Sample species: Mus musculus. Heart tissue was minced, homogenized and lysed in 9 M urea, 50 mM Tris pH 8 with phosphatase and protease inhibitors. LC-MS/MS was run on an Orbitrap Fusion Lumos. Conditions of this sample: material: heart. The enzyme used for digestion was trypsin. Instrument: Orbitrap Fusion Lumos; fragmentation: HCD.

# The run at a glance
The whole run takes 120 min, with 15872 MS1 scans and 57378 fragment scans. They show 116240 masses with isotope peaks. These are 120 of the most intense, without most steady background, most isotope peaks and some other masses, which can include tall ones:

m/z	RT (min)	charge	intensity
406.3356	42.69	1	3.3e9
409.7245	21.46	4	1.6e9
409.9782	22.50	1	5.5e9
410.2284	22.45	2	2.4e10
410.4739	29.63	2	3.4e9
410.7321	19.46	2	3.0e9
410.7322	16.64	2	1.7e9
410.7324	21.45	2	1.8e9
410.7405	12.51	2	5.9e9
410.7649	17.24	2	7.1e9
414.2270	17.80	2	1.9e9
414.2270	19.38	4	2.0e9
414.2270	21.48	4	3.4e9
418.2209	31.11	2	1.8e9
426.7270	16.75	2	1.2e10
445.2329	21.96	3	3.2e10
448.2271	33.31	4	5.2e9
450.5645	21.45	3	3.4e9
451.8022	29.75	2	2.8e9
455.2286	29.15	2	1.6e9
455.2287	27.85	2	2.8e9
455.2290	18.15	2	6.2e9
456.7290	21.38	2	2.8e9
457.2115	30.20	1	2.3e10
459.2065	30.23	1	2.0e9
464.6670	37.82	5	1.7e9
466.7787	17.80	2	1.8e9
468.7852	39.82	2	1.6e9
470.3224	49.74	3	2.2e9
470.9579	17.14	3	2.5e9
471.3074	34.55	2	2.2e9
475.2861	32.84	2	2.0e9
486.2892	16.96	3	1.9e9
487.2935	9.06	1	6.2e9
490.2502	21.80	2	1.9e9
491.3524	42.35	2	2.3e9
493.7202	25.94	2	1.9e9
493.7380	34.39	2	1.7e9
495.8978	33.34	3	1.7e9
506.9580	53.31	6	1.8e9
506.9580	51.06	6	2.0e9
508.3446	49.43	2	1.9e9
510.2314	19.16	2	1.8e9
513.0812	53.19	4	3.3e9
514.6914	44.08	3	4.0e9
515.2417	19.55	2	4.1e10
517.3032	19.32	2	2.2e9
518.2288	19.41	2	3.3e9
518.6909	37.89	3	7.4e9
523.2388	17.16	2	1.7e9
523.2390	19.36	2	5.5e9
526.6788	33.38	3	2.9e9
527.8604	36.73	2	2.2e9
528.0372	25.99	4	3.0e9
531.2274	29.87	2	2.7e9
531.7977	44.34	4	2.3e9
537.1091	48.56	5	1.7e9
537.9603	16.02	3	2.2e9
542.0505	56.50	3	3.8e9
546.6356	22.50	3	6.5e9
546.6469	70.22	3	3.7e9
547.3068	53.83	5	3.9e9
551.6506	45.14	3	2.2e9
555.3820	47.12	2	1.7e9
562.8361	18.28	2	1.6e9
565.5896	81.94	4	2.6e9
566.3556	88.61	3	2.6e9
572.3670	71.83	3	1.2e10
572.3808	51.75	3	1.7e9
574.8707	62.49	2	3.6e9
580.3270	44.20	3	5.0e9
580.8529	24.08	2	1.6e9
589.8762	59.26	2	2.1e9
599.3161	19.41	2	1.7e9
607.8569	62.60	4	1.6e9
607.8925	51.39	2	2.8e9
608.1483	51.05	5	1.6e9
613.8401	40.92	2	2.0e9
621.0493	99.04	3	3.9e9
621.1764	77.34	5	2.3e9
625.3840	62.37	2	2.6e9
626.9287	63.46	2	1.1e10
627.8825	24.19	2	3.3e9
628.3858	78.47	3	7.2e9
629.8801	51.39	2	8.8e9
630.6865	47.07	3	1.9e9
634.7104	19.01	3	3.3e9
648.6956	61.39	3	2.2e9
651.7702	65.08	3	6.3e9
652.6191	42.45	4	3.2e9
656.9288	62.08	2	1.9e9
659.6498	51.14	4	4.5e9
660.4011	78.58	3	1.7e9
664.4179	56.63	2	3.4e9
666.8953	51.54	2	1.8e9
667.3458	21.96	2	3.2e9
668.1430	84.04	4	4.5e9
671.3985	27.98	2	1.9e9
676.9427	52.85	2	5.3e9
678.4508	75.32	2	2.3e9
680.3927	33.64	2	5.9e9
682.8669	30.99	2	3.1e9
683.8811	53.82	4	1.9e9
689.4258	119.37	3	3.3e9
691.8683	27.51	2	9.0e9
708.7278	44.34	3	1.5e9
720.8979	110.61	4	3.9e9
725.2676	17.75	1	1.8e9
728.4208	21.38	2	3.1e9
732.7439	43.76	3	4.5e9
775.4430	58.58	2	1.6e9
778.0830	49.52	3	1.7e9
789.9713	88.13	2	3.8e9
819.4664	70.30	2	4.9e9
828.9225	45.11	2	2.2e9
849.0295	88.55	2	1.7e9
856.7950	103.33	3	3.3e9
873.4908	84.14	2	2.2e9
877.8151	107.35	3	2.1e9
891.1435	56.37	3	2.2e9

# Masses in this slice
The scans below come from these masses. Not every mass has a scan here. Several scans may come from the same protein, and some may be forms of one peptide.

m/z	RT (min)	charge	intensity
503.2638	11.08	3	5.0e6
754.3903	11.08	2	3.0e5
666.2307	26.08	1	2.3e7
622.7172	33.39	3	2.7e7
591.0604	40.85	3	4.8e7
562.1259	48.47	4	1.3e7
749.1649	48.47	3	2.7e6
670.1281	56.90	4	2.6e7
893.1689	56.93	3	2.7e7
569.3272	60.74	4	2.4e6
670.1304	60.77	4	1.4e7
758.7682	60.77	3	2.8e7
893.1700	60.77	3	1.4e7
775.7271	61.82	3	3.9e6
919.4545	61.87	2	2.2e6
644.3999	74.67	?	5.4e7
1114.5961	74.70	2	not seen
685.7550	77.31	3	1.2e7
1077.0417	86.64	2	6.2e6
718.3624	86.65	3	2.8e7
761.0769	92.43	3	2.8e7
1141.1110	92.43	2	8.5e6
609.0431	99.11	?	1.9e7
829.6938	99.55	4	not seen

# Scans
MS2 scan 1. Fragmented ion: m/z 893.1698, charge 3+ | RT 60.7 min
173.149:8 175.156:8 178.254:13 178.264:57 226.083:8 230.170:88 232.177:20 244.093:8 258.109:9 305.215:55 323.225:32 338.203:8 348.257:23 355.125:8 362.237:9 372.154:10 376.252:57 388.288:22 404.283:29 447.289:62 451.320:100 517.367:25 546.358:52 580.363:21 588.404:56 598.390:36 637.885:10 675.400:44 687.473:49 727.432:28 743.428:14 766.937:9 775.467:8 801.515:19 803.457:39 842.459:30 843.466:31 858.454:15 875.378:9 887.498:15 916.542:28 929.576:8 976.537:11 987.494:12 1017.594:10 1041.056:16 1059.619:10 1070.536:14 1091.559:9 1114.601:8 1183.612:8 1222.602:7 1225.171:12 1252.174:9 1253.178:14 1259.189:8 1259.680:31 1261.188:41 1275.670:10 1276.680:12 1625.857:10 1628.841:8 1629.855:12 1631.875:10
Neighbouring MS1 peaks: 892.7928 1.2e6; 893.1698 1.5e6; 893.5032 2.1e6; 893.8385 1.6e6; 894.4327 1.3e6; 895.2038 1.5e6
Candidate: [+304.2071]-AAVEQLTEEQK[+304.2071]N[+0.9840]EFK[+304.2071]
P(correct): 0.99
Peak labels:
173.149 8 ?
175.156 8 ?
178.254 13 ?
178.264 57 ?
226.083 8 ?
230.170 88 ?
232.177 20 ?
244.093 8 ?
258.109 9 ?
305.215 55 cleaved tag
323.225 32 ?
338.203 8 ?
348.257 23 a1
355.125 8 ?
362.237 9 ?
372.154 10 ?
376.252 57 b1
388.288 22 ?
404.283 29 ?
447.289 62 b2
451.320 100 y1
517.367 25 ?
546.358 52 b3
580.363 21 ?
588.404 56 ?
598.390 36 y2
637.885 10 y5++
675.400 44 b4
687.473 49 ?
727.432 28 y3
743.428 14 ?
766.937 9 ?
775.467 8 a5
801.515 19 ?
803.457 39 b5
842.459 30 y4
843.466 31 y4 isotope
858.454 15 ?
875.378 9 ?
887.498 15 precursor-NH3+++
916.542 28 b6
929.576 8 ?
976.537 11 ?
987.494 12 ?
1017.594 10 b7
1041.056 16 ?
1059.619 10 ?
1070.536 14 ?
1091.559 9 ?
1114.601 8 ?
1183.612 8 ?
1222.602 7 ?
1225.171 12 ?
1252.174 9 ?
1253.178 14 ?
1259.189 8 ?
1259.680 31 ?
1261.188 41 ?
1275.670 10 b9
1276.680 12 b9 isotope
1625.857 10 ?
1628.841 8 ?
1629.855 12 ?
1631.875 10 ?

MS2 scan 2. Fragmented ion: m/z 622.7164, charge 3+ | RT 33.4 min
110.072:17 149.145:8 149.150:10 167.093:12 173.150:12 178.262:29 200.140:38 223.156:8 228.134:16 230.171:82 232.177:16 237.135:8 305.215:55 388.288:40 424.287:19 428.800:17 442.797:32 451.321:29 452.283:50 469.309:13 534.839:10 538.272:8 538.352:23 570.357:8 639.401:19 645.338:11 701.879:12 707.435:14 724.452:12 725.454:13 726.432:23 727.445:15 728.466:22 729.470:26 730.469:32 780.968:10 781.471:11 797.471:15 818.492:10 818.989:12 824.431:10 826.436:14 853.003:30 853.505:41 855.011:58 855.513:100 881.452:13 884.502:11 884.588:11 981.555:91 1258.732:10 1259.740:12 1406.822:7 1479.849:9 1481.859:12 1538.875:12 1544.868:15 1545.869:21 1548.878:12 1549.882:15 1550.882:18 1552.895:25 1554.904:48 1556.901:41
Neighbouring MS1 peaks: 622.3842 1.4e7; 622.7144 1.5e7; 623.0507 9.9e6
Candidate: [+304.2071]-FK[+304.2071]SRNSSK[+304.2071]
P(correct): 0.35
Next best: other (0.65)
Peak labels:
110.072 17 ?
149.145 8 ?
149.150 10 ?
167.093 12 ?
173.150 12 ?
178.262 29 ?
200.140 38 ?
223.156 8 ?
228.134 16 ?
230.171 82 ?
232.177 16 ?
237.135 8 ?
305.215 55 cleaved tag
388.288 40 ?
424.287 19 a1
428.800 17 ?
442.797 32 b2++
451.321 29 y1
452.283 50 b1
469.309 13 ?
534.839 10 ?
538.272 8 ?
538.352 23 y2
570.357 8 ?
639.401 19 ?
645.338 11 ?
701.879 12 ?
707.435 14 ?
724.452 12 ?
725.454 13 ?
726.432 23 ?
727.445 15 ?
728.466 22 ?
729.470 26 ?
730.469 32 ?
780.968 10 ?
781.471 11 ?
797.471 15 ?
818.492 10 ?
818.989 12 ?
824.431 10 ?
826.436 14 ?
853.003 30 ?
853.505 41 ?
855.011 58 ?
855.513 100 ?
881.452 13 ?
884.502 11 ?
884.588 11 b2
981.555 91 ?
1258.732 10 ?
1259.740 12 ?
1406.822 7 ?
1479.849 9 ?
1481.859 12 ?
1538.875 12 ?
1544.868 15 ?
1545.869 21 ?
1548.878 12 ?
1549.882 15 ?
1550.882 18 ?
1552.895 25 ?
1554.904 48 ?
1556.901 41 ?

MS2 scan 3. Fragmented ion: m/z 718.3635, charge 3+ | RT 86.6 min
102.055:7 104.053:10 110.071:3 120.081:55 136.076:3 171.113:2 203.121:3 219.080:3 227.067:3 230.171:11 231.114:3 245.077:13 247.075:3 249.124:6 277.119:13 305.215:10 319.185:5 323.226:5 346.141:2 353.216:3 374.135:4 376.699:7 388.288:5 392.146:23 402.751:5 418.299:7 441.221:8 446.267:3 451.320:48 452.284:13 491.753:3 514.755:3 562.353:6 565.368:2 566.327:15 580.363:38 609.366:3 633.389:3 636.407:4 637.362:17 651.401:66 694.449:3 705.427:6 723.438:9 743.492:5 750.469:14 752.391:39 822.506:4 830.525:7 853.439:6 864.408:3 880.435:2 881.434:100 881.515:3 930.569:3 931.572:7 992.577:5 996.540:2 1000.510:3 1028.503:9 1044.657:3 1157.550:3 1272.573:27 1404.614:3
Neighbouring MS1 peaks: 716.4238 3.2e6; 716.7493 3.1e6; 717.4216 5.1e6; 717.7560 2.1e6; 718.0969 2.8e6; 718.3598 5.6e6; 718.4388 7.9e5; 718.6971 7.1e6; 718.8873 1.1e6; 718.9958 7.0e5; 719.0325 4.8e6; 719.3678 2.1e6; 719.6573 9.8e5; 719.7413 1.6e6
Candidate: [+304.2071]-FNADEFEDMVAEK[+304.2071]
P(correct): 0.99
Peak labels:
102.055 7 imm E
104.053 10 imm M
110.071 3 ?
120.081 55 imm F
136.076 3 ?
171.113 2 int(VA)
203.121 3 ?
219.080 3 int(DM-CO)
227.067 3 int(DE-H2O)
230.171 11 ?
231.114 3 ?
245.077 13 int(DE)
247.075 3 int(DM)
249.124 6 int(EF-CO)
277.119 13 int(EF)
305.215 10 cleaved tag
319.185 5 ?
323.226 5 ?
346.141 2 int(DMV)
353.216 3 ?
374.135 4 int(DEF-H2O)
376.699 7 ?
388.288 5 ?
392.146 23 int(DEF)
402.751 5 ?
418.299 7 ?
441.221 8 ?
446.267 3 ?
451.320 48 y1
452.284 13 b1
491.753 3 ?
514.755 3 ?
562.353 6 y2-H2O
565.368 2 ?
566.327 15 b2
580.363 38 y2
609.366 3 a3
633.389 3 y3-H2O
636.407 4 ?
637.362 17 b3
651.401 66 y3
694.449 3 ?
705.427 6 ?
723.438 9 ?
743.492 5 ?
750.469 14 y4
752.391 39 b4
822.506 4 ?
830.525 7 ?
853.439 6 a5
864.408 3 b5-NH3
880.435 2 ?
881.434 100 b5
881.515 3 y5
930.569 3 ?
931.572 7 ?
992.577 5 ?
996.540 2 y6
1000.510 3 a6
1028.503 9 b6
1044.657 3 ?
1157.550 3 b7
1272.573 27 b8
1404.614 3 ?

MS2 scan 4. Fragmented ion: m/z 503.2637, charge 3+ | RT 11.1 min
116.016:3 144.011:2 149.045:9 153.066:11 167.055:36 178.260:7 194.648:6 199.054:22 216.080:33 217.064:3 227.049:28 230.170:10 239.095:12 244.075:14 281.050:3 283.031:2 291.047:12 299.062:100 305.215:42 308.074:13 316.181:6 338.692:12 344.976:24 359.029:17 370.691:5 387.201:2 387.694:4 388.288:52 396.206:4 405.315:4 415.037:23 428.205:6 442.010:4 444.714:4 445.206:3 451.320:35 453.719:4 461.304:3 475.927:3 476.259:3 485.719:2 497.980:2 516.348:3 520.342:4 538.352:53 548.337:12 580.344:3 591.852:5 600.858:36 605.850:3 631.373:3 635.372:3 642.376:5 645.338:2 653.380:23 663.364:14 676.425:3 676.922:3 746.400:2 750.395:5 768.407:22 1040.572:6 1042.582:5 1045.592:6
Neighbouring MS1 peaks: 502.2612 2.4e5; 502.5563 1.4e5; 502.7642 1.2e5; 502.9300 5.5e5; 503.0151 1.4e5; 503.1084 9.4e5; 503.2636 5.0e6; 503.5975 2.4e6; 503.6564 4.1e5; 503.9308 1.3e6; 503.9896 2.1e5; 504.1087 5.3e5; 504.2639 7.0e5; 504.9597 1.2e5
Candidate: C[+57.0215]M[+15.9949]K[+304.2071]DDSK[+304.2071]
P(correct): 0.99
Peak labels:
116.016 3 ?
144.011 2 ?
149.045 9 ?
153.066 11 ?
167.055 36 ?
178.260 7 ?
194.648 6 ?
199.054 22 ?
216.080 33 ?
217.064 3 ?
227.049 28 ?
230.170 10 ?
239.095 12 ?
244.075 14 b2-CH4SO
281.050 3 ?
283.031 2 ?
291.047 12 ?
299.062 100 ?
305.215 42 cleaved tag
308.074 13 b2
316.181 6 ?
338.692 12 ?
344.976 24 ?
359.029 17 ?
370.691 5 b3++
387.201 2 ?
387.694 4 ?
388.288 52 ?
396.206 4 ?
405.315 4 ?
415.037 23 ?
428.205 6 b4++
442.010 4 ?
444.714 4 ?
445.206 3 ?
451.320 35 y1
453.719 4 ?
461.304 3 ?
475.927 3 ?
476.259 3 ?
485.719 2 b5++
497.980 2 ?
516.348 3 ?
520.342 4 y2-H2O
538.352 53 y2
548.337 12 ?
580.344 3 ?
591.852 5 y5-H2O++
600.858 36 y5++
605.850 3 ?
631.373 3 ?
635.372 3 y3-H2O
642.376 5 ?
645.338 2 ?
653.380 23 y3
663.364 14 int(K[+304.2071]DD)
676.425 3 ?
676.922 3 ?
746.400 2 ?
750.395 5 y4-H2O
768.407 22 y4
1040.572 6 ?
1042.582 5 ?
1045.592 6 ?

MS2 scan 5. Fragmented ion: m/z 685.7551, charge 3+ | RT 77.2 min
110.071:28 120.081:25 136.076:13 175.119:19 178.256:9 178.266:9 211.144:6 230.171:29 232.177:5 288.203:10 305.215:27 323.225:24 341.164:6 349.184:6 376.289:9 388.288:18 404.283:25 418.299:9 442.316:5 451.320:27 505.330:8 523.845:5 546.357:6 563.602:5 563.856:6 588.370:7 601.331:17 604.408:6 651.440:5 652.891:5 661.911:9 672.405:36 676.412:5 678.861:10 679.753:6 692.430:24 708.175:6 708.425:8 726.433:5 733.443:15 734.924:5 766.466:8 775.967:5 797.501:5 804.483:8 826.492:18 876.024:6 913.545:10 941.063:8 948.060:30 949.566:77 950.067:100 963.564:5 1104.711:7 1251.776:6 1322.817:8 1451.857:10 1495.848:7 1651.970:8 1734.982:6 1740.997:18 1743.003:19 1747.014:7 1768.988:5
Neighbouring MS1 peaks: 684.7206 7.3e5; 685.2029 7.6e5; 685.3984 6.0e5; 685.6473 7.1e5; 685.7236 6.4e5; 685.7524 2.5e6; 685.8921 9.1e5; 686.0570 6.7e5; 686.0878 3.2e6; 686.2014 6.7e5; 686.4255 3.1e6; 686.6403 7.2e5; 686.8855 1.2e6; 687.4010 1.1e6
Candidate: [+304.2071]-VTVEAFK[+304.2071]PLLSSR
P(correct): 0.99
Peak labels:
110.071 28 ?
120.081 25 imm F
136.076 13 ?
175.119 19 y1
178.256 9 ?
178.266 9 ?
211.144 6 ?
230.171 29 ?
232.177 5 ?
288.203 10 ?
305.215 27 cleaved tag
323.225 24 ?
341.164 6 ?
349.184 6 y3
376.289 9 a1
388.288 18 ?
404.283 25 b1
418.299 9 ?
442.316 5 ?
451.320 27 ?
505.330 8 b2
523.845 5 ?
546.357 6 ?
563.602 5 ?
563.856 6 ?
588.370 7 ?
601.331 17 ?
604.408 6 ?
651.440 5 ?
652.891 5 ?
661.911 9 y9++
672.405 36 y6
676.412 5 ?
678.861 10 ?
679.753 6 precursor-H2O+++
692.430 24 b7++
708.175 6 ?
708.425 8 ?
726.433 5 y10++
733.443 15 b4
734.924 5 ?
766.466 8 ?
775.967 5 y11++
797.501 5 b9++
804.483 8 b5
826.492 18 y12++
876.024 6 ?
913.545 10 ?
941.063 8 ?
948.060 30 ?
949.566 77 ?
950.067 100 ?
963.564 5 ?
1104.711 7 y7
1251.776 6 y8
1322.817 8 y9
1451.857 10 y10
1495.848 7 ?
1651.970 8 y12
1734.982 6 ?
1740.997 18 ?
1743.003 19 ?
1747.014 7 ?
1768.988 5 ?

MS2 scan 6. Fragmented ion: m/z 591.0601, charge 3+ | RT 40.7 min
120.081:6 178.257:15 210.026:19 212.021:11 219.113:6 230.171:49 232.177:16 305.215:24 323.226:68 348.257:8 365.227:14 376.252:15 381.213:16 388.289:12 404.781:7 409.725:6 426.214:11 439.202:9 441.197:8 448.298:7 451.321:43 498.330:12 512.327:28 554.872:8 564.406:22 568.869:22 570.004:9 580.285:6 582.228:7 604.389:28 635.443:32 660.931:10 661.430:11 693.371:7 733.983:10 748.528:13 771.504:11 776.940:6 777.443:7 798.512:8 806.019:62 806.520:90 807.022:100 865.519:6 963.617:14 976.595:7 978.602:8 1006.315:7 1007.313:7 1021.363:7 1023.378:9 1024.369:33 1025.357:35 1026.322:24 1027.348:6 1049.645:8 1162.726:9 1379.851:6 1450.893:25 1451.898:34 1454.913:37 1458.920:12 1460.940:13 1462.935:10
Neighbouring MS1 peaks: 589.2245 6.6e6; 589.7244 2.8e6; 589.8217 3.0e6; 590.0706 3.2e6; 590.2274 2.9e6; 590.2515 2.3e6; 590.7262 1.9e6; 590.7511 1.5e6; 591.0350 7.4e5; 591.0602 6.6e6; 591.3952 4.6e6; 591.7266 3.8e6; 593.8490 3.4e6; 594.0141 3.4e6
Candidate: [+304.2071]-AK[+304.2071]SQIALK[+304.2071]
P(correct): 0.99
Peak labels:
120.081 6 ?
178.257 15 ?
210.026 19 ?
212.021 11 ?
219.113 6 ?
230.171 49 ?
232.177 16 ?
305.215 24 cleaved tag
323.226 68 ?
348.257 8 a1
365.227 14 ?
376.252 15 b1
381.213 16 ?
388.289 12 ?
404.781 7 b2++
409.725 6 ?
426.214 11 ?
439.202 9 ?
441.197 8 ?
448.298 7 b3++
451.321 43 y1
498.330 12 ?
512.327 28 b4++
554.872 8 ?
564.406 22 y2
568.869 22 b5++
570.004 9 ?
580.285 6 ?
582.228 7 ?
604.389 28 b6++
635.443 32 y3
660.931 10 b7++
661.430 11 b7++ isotope
693.371 7 ?
733.983 10 ?
748.528 13 y4
771.504 11 ?
776.940 6 ?
777.443 7 ?
798.512 8 ?
806.019 62 ?
806.520 90 ?
807.022 100 ?
865.519 6 ?
963.617 14 y6
976.595 7 ?
978.602 8 ?
1006.315 7 ?
1007.313 7 ?
1021.363 7 ?
1023.378 9 ?
1024.369 33 ?
1025.357 35 ?
1026.322 24 ?
1027.348 6 ?
1049.645 8 ?
1162.726 9 ?
1379.851 6 ?
1450.893 25 ?
1451.898 34 ?
1454.913 37 ?
1458.920 12 ?
1460.940 13 ?
1462.935 10 ?

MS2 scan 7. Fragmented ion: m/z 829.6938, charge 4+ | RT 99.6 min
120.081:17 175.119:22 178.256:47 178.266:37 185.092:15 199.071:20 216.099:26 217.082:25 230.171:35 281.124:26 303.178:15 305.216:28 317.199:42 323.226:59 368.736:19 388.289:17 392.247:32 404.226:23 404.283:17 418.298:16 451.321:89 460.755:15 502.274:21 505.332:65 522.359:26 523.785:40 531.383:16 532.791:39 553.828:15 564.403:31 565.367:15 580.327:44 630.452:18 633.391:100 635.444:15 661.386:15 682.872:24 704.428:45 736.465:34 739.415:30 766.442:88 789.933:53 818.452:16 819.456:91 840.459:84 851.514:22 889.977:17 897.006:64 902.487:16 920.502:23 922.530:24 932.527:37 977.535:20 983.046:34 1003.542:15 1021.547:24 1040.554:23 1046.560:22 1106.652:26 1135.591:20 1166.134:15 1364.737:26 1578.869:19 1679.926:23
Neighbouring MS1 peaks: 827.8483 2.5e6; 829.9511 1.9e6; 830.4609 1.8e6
Candidate: [+304.2071]-SLQADTTNTDTALTTLEEALADK[+304.2071]ER
P(correct): 0.99
Peak labels:
120.081 17 ?
175.119 22 y1
178.256 47 ?
178.266 37 ?
185.092 15 ?
199.071 20 int(DT-H2O)
216.099 26 int(TN)
217.082 25 int(DT)
230.171 35 ?
281.124 26 ?
303.178 15 ?
305.216 28 cleaved tag
317.199 42 ?
323.226 59 ?
368.736 19 y3++
388.289 17 ?
392.247 32 b1
404.226 23 ?
404.283 17 ?
418.298 16 ?
451.321 89 ?
460.755 15 ?
502.274 21 ?
505.332 65 b2
522.359 26 ?
523.785 40 ?
531.383 16 ?
532.791 39 ?
553.828 15 y7++
564.403 31 ?
565.367 15 ?
580.327 44 ?
630.452 18 ?
633.391 100 b3
635.444 15 ?
661.386 15 ?
682.872 24 y9++
704.428 45 b4
736.465 34 y3
739.415 30 y10++
766.442 88 ?
789.933 53 y11++
818.452 16 ?
819.456 91 b5
840.459 84 y12++
851.514 22 ?
889.977 17 ?
897.006 64 y13++
902.487 16 b6-H2O
920.502 23 b6
922.530 24 y5
932.527 37 y14++
977.535 20 ?
983.046 34 y15++
1003.542 15 b7-H2O
1021.547 24 b7
1040.554 23 y16++
1046.560 22 ?
1106.652 26 y7
1135.591 20 b8
1166.134 15 ?
1364.737 26 y9
1578.869 19 y11
1679.926 23 y12

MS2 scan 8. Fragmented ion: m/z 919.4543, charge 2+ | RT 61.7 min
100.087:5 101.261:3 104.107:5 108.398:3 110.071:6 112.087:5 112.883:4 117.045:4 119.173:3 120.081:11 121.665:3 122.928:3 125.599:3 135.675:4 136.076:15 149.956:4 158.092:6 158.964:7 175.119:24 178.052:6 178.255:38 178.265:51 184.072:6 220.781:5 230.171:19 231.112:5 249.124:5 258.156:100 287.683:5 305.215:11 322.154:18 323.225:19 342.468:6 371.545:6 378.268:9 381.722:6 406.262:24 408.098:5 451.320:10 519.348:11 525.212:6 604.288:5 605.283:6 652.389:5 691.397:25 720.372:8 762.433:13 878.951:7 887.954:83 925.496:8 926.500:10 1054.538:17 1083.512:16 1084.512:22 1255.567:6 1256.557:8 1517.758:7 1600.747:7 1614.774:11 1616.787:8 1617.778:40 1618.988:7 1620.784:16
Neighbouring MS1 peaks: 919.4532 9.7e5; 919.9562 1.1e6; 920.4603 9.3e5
Candidate: [+304.2071]-TLGDAYEFTVDM[+15.9949]R
P(correct): 0.99
Peak labels:
100.087 5 ?
101.261 3 ?
104.107 5 ?
108.398 3 ?
110.071 6 ?
112.087 5 imm R-NH3
112.883 4 ?
117.045 4 ?
119.173 3 ?
120.081 11 imm F
121.665 3 ?
122.928 3 ?
125.599 3 ?
135.675 4 ?
136.076 15 imm Y
149.956 4 ?
158.092 6 y1-NH3
158.964 7 ?
175.119 24 y1
178.052 6 ?
178.255 38 ?
178.265 51 ?
184.072 6 ?
220.781 5 ?
230.171 19 ?
231.112 5 ?
249.124 5 ?
258.156 100 y2-CH4SO
287.683 5 ?
305.215 11 cleaved tag
322.154 18 y2
323.225 19 ?
342.468 6 ?
371.545 6 ?
378.268 9 a1
381.722 6 ?
406.262 24 b1
408.098 5 ?
451.320 10 ?
519.348 11 b2
525.212 6 ?
604.288 5 ?
605.283 6 ?
652.389 5 ?
691.397 25 b4
720.372 8 y6-CH4SO
762.433 13 b5
878.951 7 ?
887.954 83 ?
925.496 8 b6
926.500 10 ?
1054.538 17 b7
1083.512 16 y9-CH4SO
1084.512 22 ?
1255.567 6 y11-CH4SO
1256.557 8 ?
1517.758 7 ?
1600.747 7 ?
1614.774 11 ?
1616.787 8 ?
1617.778 40 ?
1618.988 7 ?
1620.784 16 ?

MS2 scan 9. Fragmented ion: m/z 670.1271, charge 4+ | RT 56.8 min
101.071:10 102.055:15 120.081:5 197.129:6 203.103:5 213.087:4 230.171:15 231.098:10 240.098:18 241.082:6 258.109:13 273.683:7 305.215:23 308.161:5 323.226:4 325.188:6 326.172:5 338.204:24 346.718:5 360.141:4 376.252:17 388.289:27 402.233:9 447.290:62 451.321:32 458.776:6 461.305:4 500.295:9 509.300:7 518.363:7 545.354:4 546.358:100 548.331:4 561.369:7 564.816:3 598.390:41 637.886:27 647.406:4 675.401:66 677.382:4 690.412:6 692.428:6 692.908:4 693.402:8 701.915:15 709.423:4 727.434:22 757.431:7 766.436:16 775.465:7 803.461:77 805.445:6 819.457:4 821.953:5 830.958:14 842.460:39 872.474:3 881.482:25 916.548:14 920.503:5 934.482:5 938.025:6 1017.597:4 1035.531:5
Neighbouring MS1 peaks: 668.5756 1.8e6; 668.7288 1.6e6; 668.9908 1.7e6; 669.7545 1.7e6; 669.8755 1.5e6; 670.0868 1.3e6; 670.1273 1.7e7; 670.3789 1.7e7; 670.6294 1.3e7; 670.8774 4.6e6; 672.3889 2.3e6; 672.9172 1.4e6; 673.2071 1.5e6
Same neutral mass as scan 1, in a different charge state, but 4 min earlier. Shared peaks include scan 1's b5, b6, b7, y1, y2, y3, y4 and y5++.
Candidate: [+304.2071]-AAVEQLTEEQK[+304.2071]N[+0.9840]EFK[+304.2071]
P(correct): 0.99
Peak labels:
101.071 10 imm Q
102.055 15 imm E
120.081 5 imm F
197.129 6 ?
203.103 5 int(TE-CO)
213.087 4 int(TE-H2O)
230.171 15 ?
231.098 10 int(TE)
240.098 18 int(EQ-H2O)
241.082 6 ?
258.109 13 int(EQ)
273.683 7 ?
305.215 23 cleaved tag
308.161 5 ?
323.226 4 ?
325.188 6 ?
326.172 5 ?
338.204 24 ?
346.718 5 ?
360.141 4 int(TEE)
376.252 17 b1
388.289 27 ?
402.233 9 ?
447.290 62 b2
451.321 32 y1
458.776 6 ?
461.305 4 ?
500.295 9 ?
509.300 7 ?
518.363 7 a3
545.354 4 ?
546.358 100 b3
548.331 4 ?
561.369 7 int(QK[+304.2071])
564.816 3 ?
598.390 41 y2
637.886 27 y5++
647.406 4 a4
675.401 66 b4
677.382 4 int(K[+304.2071]N[+0.9840]E)
690.412 6 int(EQK[+304.2071])
692.428 6 ?
692.908 4 y6-H2O++
693.402 8 y6-NH3++
701.915 15 y6++
709.423 4 y3-H2O
727.434 22 y3
757.431 7 y7-H2O++
766.436 16 y7++
775.465 7 a5
803.461 77 b5
805.445 6 int(EQK[+304.2071]N[+0.9840])
819.457 4 int(EEQK[+304.2071])
821.953 5 y8-H2O++
830.958 14 y8++
842.460 39 y4
872.474 3 y9-H2O++
881.482 25 y9++
916.548 14 b6
920.503 5 ?
934.482 5 ?
938.025 6 y10++
1017.597 4 b7
1035.531 5 ?

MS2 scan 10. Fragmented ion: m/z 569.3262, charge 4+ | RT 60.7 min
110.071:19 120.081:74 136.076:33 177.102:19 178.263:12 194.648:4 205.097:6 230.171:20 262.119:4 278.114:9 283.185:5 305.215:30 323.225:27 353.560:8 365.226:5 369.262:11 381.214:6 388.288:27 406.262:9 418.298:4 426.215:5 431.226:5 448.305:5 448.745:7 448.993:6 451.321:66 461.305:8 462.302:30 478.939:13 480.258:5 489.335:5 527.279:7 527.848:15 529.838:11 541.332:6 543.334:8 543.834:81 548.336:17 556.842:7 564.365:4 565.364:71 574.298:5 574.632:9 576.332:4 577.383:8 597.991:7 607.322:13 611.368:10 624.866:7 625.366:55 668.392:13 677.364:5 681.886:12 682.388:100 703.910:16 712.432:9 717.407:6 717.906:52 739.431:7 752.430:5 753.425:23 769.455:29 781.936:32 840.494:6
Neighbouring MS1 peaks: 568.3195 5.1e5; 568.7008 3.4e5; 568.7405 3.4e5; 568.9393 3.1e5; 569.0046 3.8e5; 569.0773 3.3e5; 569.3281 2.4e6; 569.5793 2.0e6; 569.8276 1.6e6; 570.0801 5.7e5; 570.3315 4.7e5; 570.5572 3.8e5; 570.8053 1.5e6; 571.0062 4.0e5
Candidate: [+304.2071]-K[+304.2071]WYYNAAGFNK[+304.2071]
P(correct): 0.99
Peak labels:
110.071 19 ?
120.081 74 imm F
136.076 33 imm Y
177.102 19 int(GF-CO)
178.263 12 ?
194.648 4 ?
205.097 6 int(GF)
230.171 20 ?
262.119 4 int(FN)
278.114 9 int(YN)
283.185 5 y2++
305.215 30 cleaved tag
323.225 27 ?
353.560 8 ?
365.226 5 ?
369.262 11 b1++
381.214 6 ?
388.288 27 ?
406.262 9 ?
418.298 4 ?
426.215 5 ?
431.226 5 ?
448.305 5 ?
448.745 7 ?
448.993 6 ?
451.321 66 y1
461.305 8 ?
462.302 30 b2++
478.939 13 ?
480.258 5 ?
489.335 5 ?
527.279 7 ?
527.848 15 ?
529.838 11 ?
541.332 6 ?
543.334 8 ?
543.834 81 b3++
548.336 17 y2-NH3
556.842 7 ?
564.365 4 ?
565.364 71 y2
574.298 5 ?
574.632 9 ?
576.332 4 ?
577.383 8 ?
597.991 7 ?
607.322 13 ?
611.368 10 ?
624.866 7 ?
625.366 55 b4++
668.392 13 ?
677.364 5 ?
681.886 12 ?
682.388 100 b5++
703.910 16 ?
712.432 9 y3
717.407 6 ?
717.906 52 b6++
739.431 7 ?
752.430 5 y4-NH3
753.425 23 b7++
769.455 29 y4
781.936 32 b8++
840.494 6 y5

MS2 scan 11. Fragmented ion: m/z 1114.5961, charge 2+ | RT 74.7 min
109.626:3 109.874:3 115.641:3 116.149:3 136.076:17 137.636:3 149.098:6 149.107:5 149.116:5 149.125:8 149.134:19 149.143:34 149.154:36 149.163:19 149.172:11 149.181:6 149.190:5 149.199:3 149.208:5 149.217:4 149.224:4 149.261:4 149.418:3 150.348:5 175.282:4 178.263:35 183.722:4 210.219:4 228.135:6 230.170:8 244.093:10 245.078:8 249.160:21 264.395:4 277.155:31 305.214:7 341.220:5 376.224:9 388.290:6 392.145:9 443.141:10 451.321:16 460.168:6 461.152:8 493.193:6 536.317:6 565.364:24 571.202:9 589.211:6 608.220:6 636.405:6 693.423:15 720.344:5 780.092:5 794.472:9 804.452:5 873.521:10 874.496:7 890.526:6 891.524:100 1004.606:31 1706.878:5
Candidate: YLVQDTDEFILPTGANK[+304.2071]
P(correct): 0.99
Peak labels:
109.626 3 ?
109.874 3 ?
115.641 3 ?
116.149 3 ?
136.076 17 imm Y
137.636 3 ?
149.098 6 ?
149.107 5 ?
149.116 5 ?
149.125 8 ?
149.134 19 ?
149.143 34 ?
149.154 36 ?
149.163 19 ?
149.172 11 ?
149.181 6 ?
149.190 5 ?
149.199 3 ?
149.208 5 ?
149.217 4 ?
149.224 4 ?
149.261 4 ?
149.418 3 ?
150.348 5 ?
175.282 4 ?
178.263 35 ?
183.722 4 ?
210.219 4 ?
228.135 6 int(VQ)
230.170 8 ?
244.093 10 int(QD)
245.078 8 int(DE)
249.160 21 a2
264.395 4 ?
277.155 31 b2
305.214 7 cleaved tag
341.220 5 int(LVQ)
376.224 9 b3
388.290 6 ?
392.145 9 int(DEF)
443.141 10 ?
451.321 16 y1
460.168 6 int(QDTD)
461.152 8 int(DTDE)
493.193 6 int(TDEF)
536.317 6 ?
565.364 24 y2
571.202 9 ?
589.211 6 ?
608.220 6 ?
636.405 6 y3
693.423 15 y4
720.344 5 ?
780.092 5 ?
794.472 9 y5
804.452 5 ?
873.521 10 y6-H2O
874.496 7 y6-NH3
890.526 6 ?
891.524 100 y6
1004.606 31 y7
1706.878 5 ?

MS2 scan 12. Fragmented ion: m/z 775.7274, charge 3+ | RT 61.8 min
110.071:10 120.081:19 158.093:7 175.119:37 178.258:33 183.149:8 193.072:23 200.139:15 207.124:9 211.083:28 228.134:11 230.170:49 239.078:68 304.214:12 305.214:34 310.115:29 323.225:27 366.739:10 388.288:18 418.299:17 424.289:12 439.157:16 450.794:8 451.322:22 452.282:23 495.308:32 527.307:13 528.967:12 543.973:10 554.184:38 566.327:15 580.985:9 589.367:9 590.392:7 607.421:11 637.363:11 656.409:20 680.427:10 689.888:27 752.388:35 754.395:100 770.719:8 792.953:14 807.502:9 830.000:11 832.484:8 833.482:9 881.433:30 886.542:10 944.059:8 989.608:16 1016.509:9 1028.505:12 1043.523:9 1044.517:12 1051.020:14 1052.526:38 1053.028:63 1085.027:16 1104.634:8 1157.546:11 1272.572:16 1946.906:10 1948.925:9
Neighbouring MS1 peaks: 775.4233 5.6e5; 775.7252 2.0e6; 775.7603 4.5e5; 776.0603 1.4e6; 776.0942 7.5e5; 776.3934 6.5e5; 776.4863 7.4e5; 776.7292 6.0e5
Compared with scan 3, the neutral mass is about 172.09 Da heavier. Shared peaks include scan 3's b1, b2, b3, b4, b5, b6, b7 and b8.
Candidate: [+304.2071]-FNADEFEDM[+15.9949]VAEK[+304.2071]R
P(correct): 0.99
Peak labels:
110.071 10 ?
120.081 19 imm F
158.093 7 y1-NH3
175.119 37 y1
178.258 33 ?
183.149 8 ?
193.072 23 ?
200.139 15 ?
207.124 9 ?
211.083 28 ?
228.134 11 ?
230.170 49 ?
239.078 68 ?
304.214 12 y2++
305.214 34 cleaved tag
310.115 29 ?
323.225 27 ?
366.739 10 ?
388.288 18 ?
418.299 17 ?
424.289 12 a1
439.157 16 ?
450.794 8 ?
451.322 22 ?
452.282 23 b1
495.308 32 y6-CH4SO++
527.307 13 y6++
528.967 12 ?
543.973 10 ?
554.184 38 ?
566.327 15 b2
580.985 9 ?
589.367 9 ?
590.392 7 y2-NH3
607.421 11 y2
637.363 11 b3
656.409 20 ?
680.427 10 ?
689.888 27 ?
752.388 35 b4
754.395 100 precursor-CH4SO+++
770.719 8 ?
792.953 14 ?
807.502 9 y4
830.000 11 ?
832.484 8 ?
833.482 9 ?
881.433 30 b5
886.542 10 ?
944.059 8 ?
989.608 16 y6-CH4SO
1016.509 9 ?
1028.505 12 b6
1043.523 9 ?
1044.517 12 ?
1051.020 14 ?
1052.526 38 ?
1053.028 63 ?
1085.027 16 ?
1104.634 8 y7-CH4SO
1157.546 11 b7
1272.572 16 b8
1946.906 10 ?
1948.925 9 ?

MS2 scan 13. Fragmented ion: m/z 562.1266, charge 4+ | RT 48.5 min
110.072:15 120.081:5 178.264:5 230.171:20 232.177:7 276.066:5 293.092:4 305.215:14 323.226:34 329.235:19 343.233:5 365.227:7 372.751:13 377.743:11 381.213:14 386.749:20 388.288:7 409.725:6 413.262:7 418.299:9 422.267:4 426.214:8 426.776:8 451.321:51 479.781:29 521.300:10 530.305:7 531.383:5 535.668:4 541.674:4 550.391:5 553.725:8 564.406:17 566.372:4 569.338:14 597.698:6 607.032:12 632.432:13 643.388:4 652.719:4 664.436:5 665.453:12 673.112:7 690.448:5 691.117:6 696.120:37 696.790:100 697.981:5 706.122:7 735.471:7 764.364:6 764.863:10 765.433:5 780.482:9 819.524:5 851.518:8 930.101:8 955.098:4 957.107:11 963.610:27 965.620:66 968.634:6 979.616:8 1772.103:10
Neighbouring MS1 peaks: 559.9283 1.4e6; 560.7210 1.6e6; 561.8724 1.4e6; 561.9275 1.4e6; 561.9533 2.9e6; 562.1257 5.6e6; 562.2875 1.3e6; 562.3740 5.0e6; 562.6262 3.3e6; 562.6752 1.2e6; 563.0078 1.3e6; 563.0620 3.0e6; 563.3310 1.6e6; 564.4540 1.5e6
Candidate: [+304.2071]-K[+304.2071]DLLK[+304.2071]ANVK[+304.2071]
P(correct): 0.99
Peak labels:
110.072 15 ?
120.081 5 ?
178.264 5 ?
230.171 20 ?
232.177 7 ?
276.066 5 ?
293.092 4 ?
305.215 14 cleaved tag
323.226 34 ?
329.235 19 ?
343.233 5 ?
365.227 7 ?
372.751 13 ?
377.743 11 ?
381.213 14 ?
386.749 20 ?
388.288 7 ?
409.725 6 ?
413.262 7 ?
418.299 9 ?
422.267 4 ?
426.214 8 ?
426.776 8 b2++
451.321 51 y1
479.781 29 ?
521.300 10 ?
530.305 7 ?
531.383 5 ?
535.668 4 ?
541.674 4 ?
550.391 5 y2
553.725 8 ?
564.406 17 ?
566.372 4 ?
569.338 14 ?
597.698 6 ?
607.032 12 ?
632.432 13 ?
643.388 4 ?
652.719 4 ?
664.436 5 y3
665.453 12 ?
673.112 7 ?
690.448 5 ?
691.117 6 ?
696.120 37 ?
696.790 100 ?
697.981 5 ?
706.122 7 ?
735.471 7 y4
764.364 6 ?
764.863 10 ?
765.433 5 ?
780.482 9 ?
819.524 5 ?
851.518 8 ?
930.101 8 ?
955.098 4 ?
957.107 11 ?
963.610 27 ?
965.620 66 b3
968.634 6 ?
979.616 8 ?
1772.103 10 ?

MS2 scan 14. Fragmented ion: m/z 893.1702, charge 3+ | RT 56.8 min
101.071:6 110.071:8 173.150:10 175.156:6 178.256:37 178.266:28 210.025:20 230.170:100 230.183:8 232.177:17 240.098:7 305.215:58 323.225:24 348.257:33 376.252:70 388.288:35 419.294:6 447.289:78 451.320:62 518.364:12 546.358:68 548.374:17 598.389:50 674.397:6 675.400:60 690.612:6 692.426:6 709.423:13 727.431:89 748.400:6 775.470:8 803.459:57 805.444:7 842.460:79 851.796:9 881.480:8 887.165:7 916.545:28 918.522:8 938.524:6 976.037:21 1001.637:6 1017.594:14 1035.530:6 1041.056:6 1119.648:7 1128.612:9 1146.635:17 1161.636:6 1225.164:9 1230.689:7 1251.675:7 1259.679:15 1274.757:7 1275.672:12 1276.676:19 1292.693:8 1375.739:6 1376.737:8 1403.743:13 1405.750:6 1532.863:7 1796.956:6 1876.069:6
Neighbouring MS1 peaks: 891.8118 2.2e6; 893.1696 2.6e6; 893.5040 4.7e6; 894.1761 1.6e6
Same precursor as scan 1, but 4 min earlier. Recurring here: scan 1's b5, b6, b7, b9, y1, y2, y3 and y4.
Candidate: [+304.2071]-AAVEQLTEEQK[+304.2071]N[+0.9840]EFK[+304.2071]
P(correct): 0.99
Peak labels:
101.071 6 imm Q
110.071 8 ?
173.150 10 ?
175.156 6 ?
178.256 37 ?
178.266 28 ?
210.025 20 ?
230.170 100 ?
230.183 8 ?
232.177 17 ?
240.098 7 ?
305.215 58 cleaved tag
323.225 24 ?
348.257 33 a1
376.252 70 b1
388.288 35 ?
419.294 6 a2
447.289 78 b2
451.320 62 y1
518.364 12 a3
546.358 68 b3
548.374 17 ?
598.389 50 y2
674.397 6 ?
675.400 60 b4
690.612 6 ?
692.426 6 ?
709.423 13 y3-H2O
727.431 89 y3
748.400 6 ?
775.470 8 ?
803.459 57 b5
805.444 7 int(EQK[+304.2071]N[+0.9840])
842.460 79 y4
851.796 9 ?
881.480 8 y9++
887.165 7 precursor-H2O+++
916.545 28 b6
918.522 8 b11++
938.524 6 ?
976.037 21 b12++
1001.637 6 ?
1017.594 14 b7
1035.530 6 ?
1041.056 6 ?
1119.648 7 ?
1128.612 9 ?
1146.635 17 b8
1161.636 6 ?
1225.164 9 ?
1230.689 7 ?
1251.675 7 ?
1259.679 15 ?
1274.757 7 y5
1275.672 12 b9
1276.676 19 b9 isotope
1292.693 8 ?
1375.739 6 a10
1376.737 8 a10 isotope
1403.743 13 b10
1405.750 6 ?
1532.863 7 ?
1796.956 6 ?
1876.069 6 ?

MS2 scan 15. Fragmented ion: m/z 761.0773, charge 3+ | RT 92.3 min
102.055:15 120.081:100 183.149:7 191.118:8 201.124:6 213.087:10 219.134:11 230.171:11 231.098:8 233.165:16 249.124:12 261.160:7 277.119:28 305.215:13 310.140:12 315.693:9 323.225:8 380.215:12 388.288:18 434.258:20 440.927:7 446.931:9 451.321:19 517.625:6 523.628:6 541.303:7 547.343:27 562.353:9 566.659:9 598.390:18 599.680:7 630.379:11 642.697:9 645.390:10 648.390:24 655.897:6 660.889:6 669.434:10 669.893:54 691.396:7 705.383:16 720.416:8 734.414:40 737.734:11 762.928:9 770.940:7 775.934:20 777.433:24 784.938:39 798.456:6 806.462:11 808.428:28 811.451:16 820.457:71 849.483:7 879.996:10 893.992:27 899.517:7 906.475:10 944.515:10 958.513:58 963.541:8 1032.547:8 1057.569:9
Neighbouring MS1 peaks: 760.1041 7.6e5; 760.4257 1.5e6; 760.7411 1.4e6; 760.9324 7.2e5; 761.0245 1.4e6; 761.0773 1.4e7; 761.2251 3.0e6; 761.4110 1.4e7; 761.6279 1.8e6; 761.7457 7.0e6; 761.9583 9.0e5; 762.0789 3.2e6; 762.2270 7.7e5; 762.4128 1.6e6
Candidate: [+304.2071]-ELTEEK[+304.2071]ETAFEFLS
P(correct): 0.99
Peak labels:
102.055 15 imm E
120.081 100 imm F
183.149 7 ?
191.118 8 ?
201.124 6 y2-H2O
213.087 10 int(TE-H2O)
219.134 11 y2
230.171 11 ?
231.098 8 int(TE)
233.165 16 int(FL-CO)
249.124 12 int(FE-CO)
261.160 7 int(FL)
277.119 28 int(FE)
305.215 13 cleaved tag
310.140 12 ?
315.693 9 ?
323.225 8 ?
380.215 12 ?
388.288 18 ?
434.258 20 b1
440.927 7 ?
446.931 9 ?
451.321 19 ?
517.625 6 ?
523.628 6 ?
541.303 7 ?
547.343 27 b2
562.353 9 int(EK[+304.2071])
566.659 9 ?
598.390 18 ?
599.680 7 ?
630.379 11 b3-H2O
642.697 9 ?
645.390 10 ?
648.390 24 b3
655.897 6 ?
660.889 6 b6-H2O++
669.434 10 ?
669.893 54 b6++
691.396 7 int(EEK[+304.2071])
705.383 16 ?
720.416 8 ?
734.414 40 b7++
737.734 11 ?
762.928 9 ?
770.940 7 ?
775.934 20 b8-H2O++
777.433 24 b4
784.938 39 b8++
798.456 6 ?
806.462 11 ?
808.428 28 ?
811.451 16 b9-H2O++
820.457 71 b9++
849.483 7 ?
879.996 10 ?
893.992 27 b10++
899.517 7 ?
906.475 10 b5
944.515 10 ?
958.513 58 b11++
963.541 8 ?
1032.547 8 ?
1057.569 9 ?

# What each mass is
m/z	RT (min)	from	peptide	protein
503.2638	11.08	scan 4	C[+57.0215]M[+15.9949]K[+304.2071]DDSK[+304.2071]	Tnnc1
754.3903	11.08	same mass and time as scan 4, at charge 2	C[+57.0215]M[+15.9949]K[+304.2071]DDSK[+304.2071]	Tnnc1
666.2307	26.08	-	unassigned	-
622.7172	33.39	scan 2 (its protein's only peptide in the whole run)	[+304.2071]-FK[+304.2071]SRNSSK[+304.2071] (only a guess)	Igsf3, if the peptide is right (rests on one peptide)
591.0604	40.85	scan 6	[+304.2071]-AK[+304.2071]SQIALK[+304.2071]	Mdh1
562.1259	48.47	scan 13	[+304.2071]-K[+304.2071]DLLK[+304.2071]ANVK[+304.2071]	Mdh1
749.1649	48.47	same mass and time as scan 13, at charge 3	[+304.2071]-K[+304.2071]DLLK[+304.2071]ANVK[+304.2071]	Mdh1
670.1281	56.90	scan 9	[+304.2071]-AAVEQLTEEQK[+304.2071]N[+0.9840]EFK[+304.2071]	Tnnc1
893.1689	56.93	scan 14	[+304.2071]-AAVEQLTEEQK[+304.2071]N[+0.9840]EFK[+304.2071]	Tnnc1
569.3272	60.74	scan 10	[+304.2071]-K[+304.2071]WYYNAAGFNK[+304.2071]	Uqcrb
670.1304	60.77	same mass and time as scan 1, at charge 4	[+304.2071]-AAVEQLTEEQK[+304.2071]N[+0.9840]EFK[+304.2071]	Tnnc1
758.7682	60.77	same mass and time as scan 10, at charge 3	[+304.2071]-K[+304.2071]WYYNAAGFNK[+304.2071]	Uqcrb
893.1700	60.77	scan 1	[+304.2071]-AAVEQLTEEQK[+304.2071]N[+0.9840]EFK[+304.2071]	Tnnc1
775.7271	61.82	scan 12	[+304.2071]-FNADEFEDM[+15.9949]VAEK[+304.2071]R	Rpl10
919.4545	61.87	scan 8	[+304.2071]-TLGDAYEFTVDM[+15.9949]R	Hspb7
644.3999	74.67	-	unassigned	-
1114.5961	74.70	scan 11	YLVQDTDEFILPTGANK[+304.2071]	Timm23
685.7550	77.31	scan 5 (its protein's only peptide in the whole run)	[+304.2071]-VTVEAFK[+304.2071]PLLSSR	Psmg1 (rests on one peptide)
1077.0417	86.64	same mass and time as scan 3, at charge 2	[+304.2071]-FNADEFEDMVAEK[+304.2071]	Rpl10
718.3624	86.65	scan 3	[+304.2071]-FNADEFEDMVAEK[+304.2071]	Rpl10
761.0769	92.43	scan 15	[+304.2071]-ELTEEK[+304.2071]ETAFEFLS	Mdh1
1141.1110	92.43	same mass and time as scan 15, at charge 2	[+304.2071]-ELTEEK[+304.2071]ETAFEFLS	Mdh1
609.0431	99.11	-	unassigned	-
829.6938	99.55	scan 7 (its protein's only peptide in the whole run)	[+304.2071]-SLQADTTNTDTALTTLEEALADK[+304.2071]ER	Erc1 (rests on one peptide)

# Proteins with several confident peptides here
- Scans 1, 4, 9 and 14: 2 peptides of Troponin C, slow skeletal and cardiac muscles (Tnnc1, P19123). These scans cover residues 7-21 and 84-90 of its 161 residues.
- Scans 3 and 12: 2 peptides of Large ribosomal subunit protein uL16 (Rpl10, Q6ZWV3). These scans cover residues 176-189 of its 214 residues.
- Scans 6, 13 and 15: 3 peptides of Malate dehydrogenase, cytoplasmic (Mdh1, P14152). These scans cover residues 99-107, 163-170 and 319-332 of its 334 residues.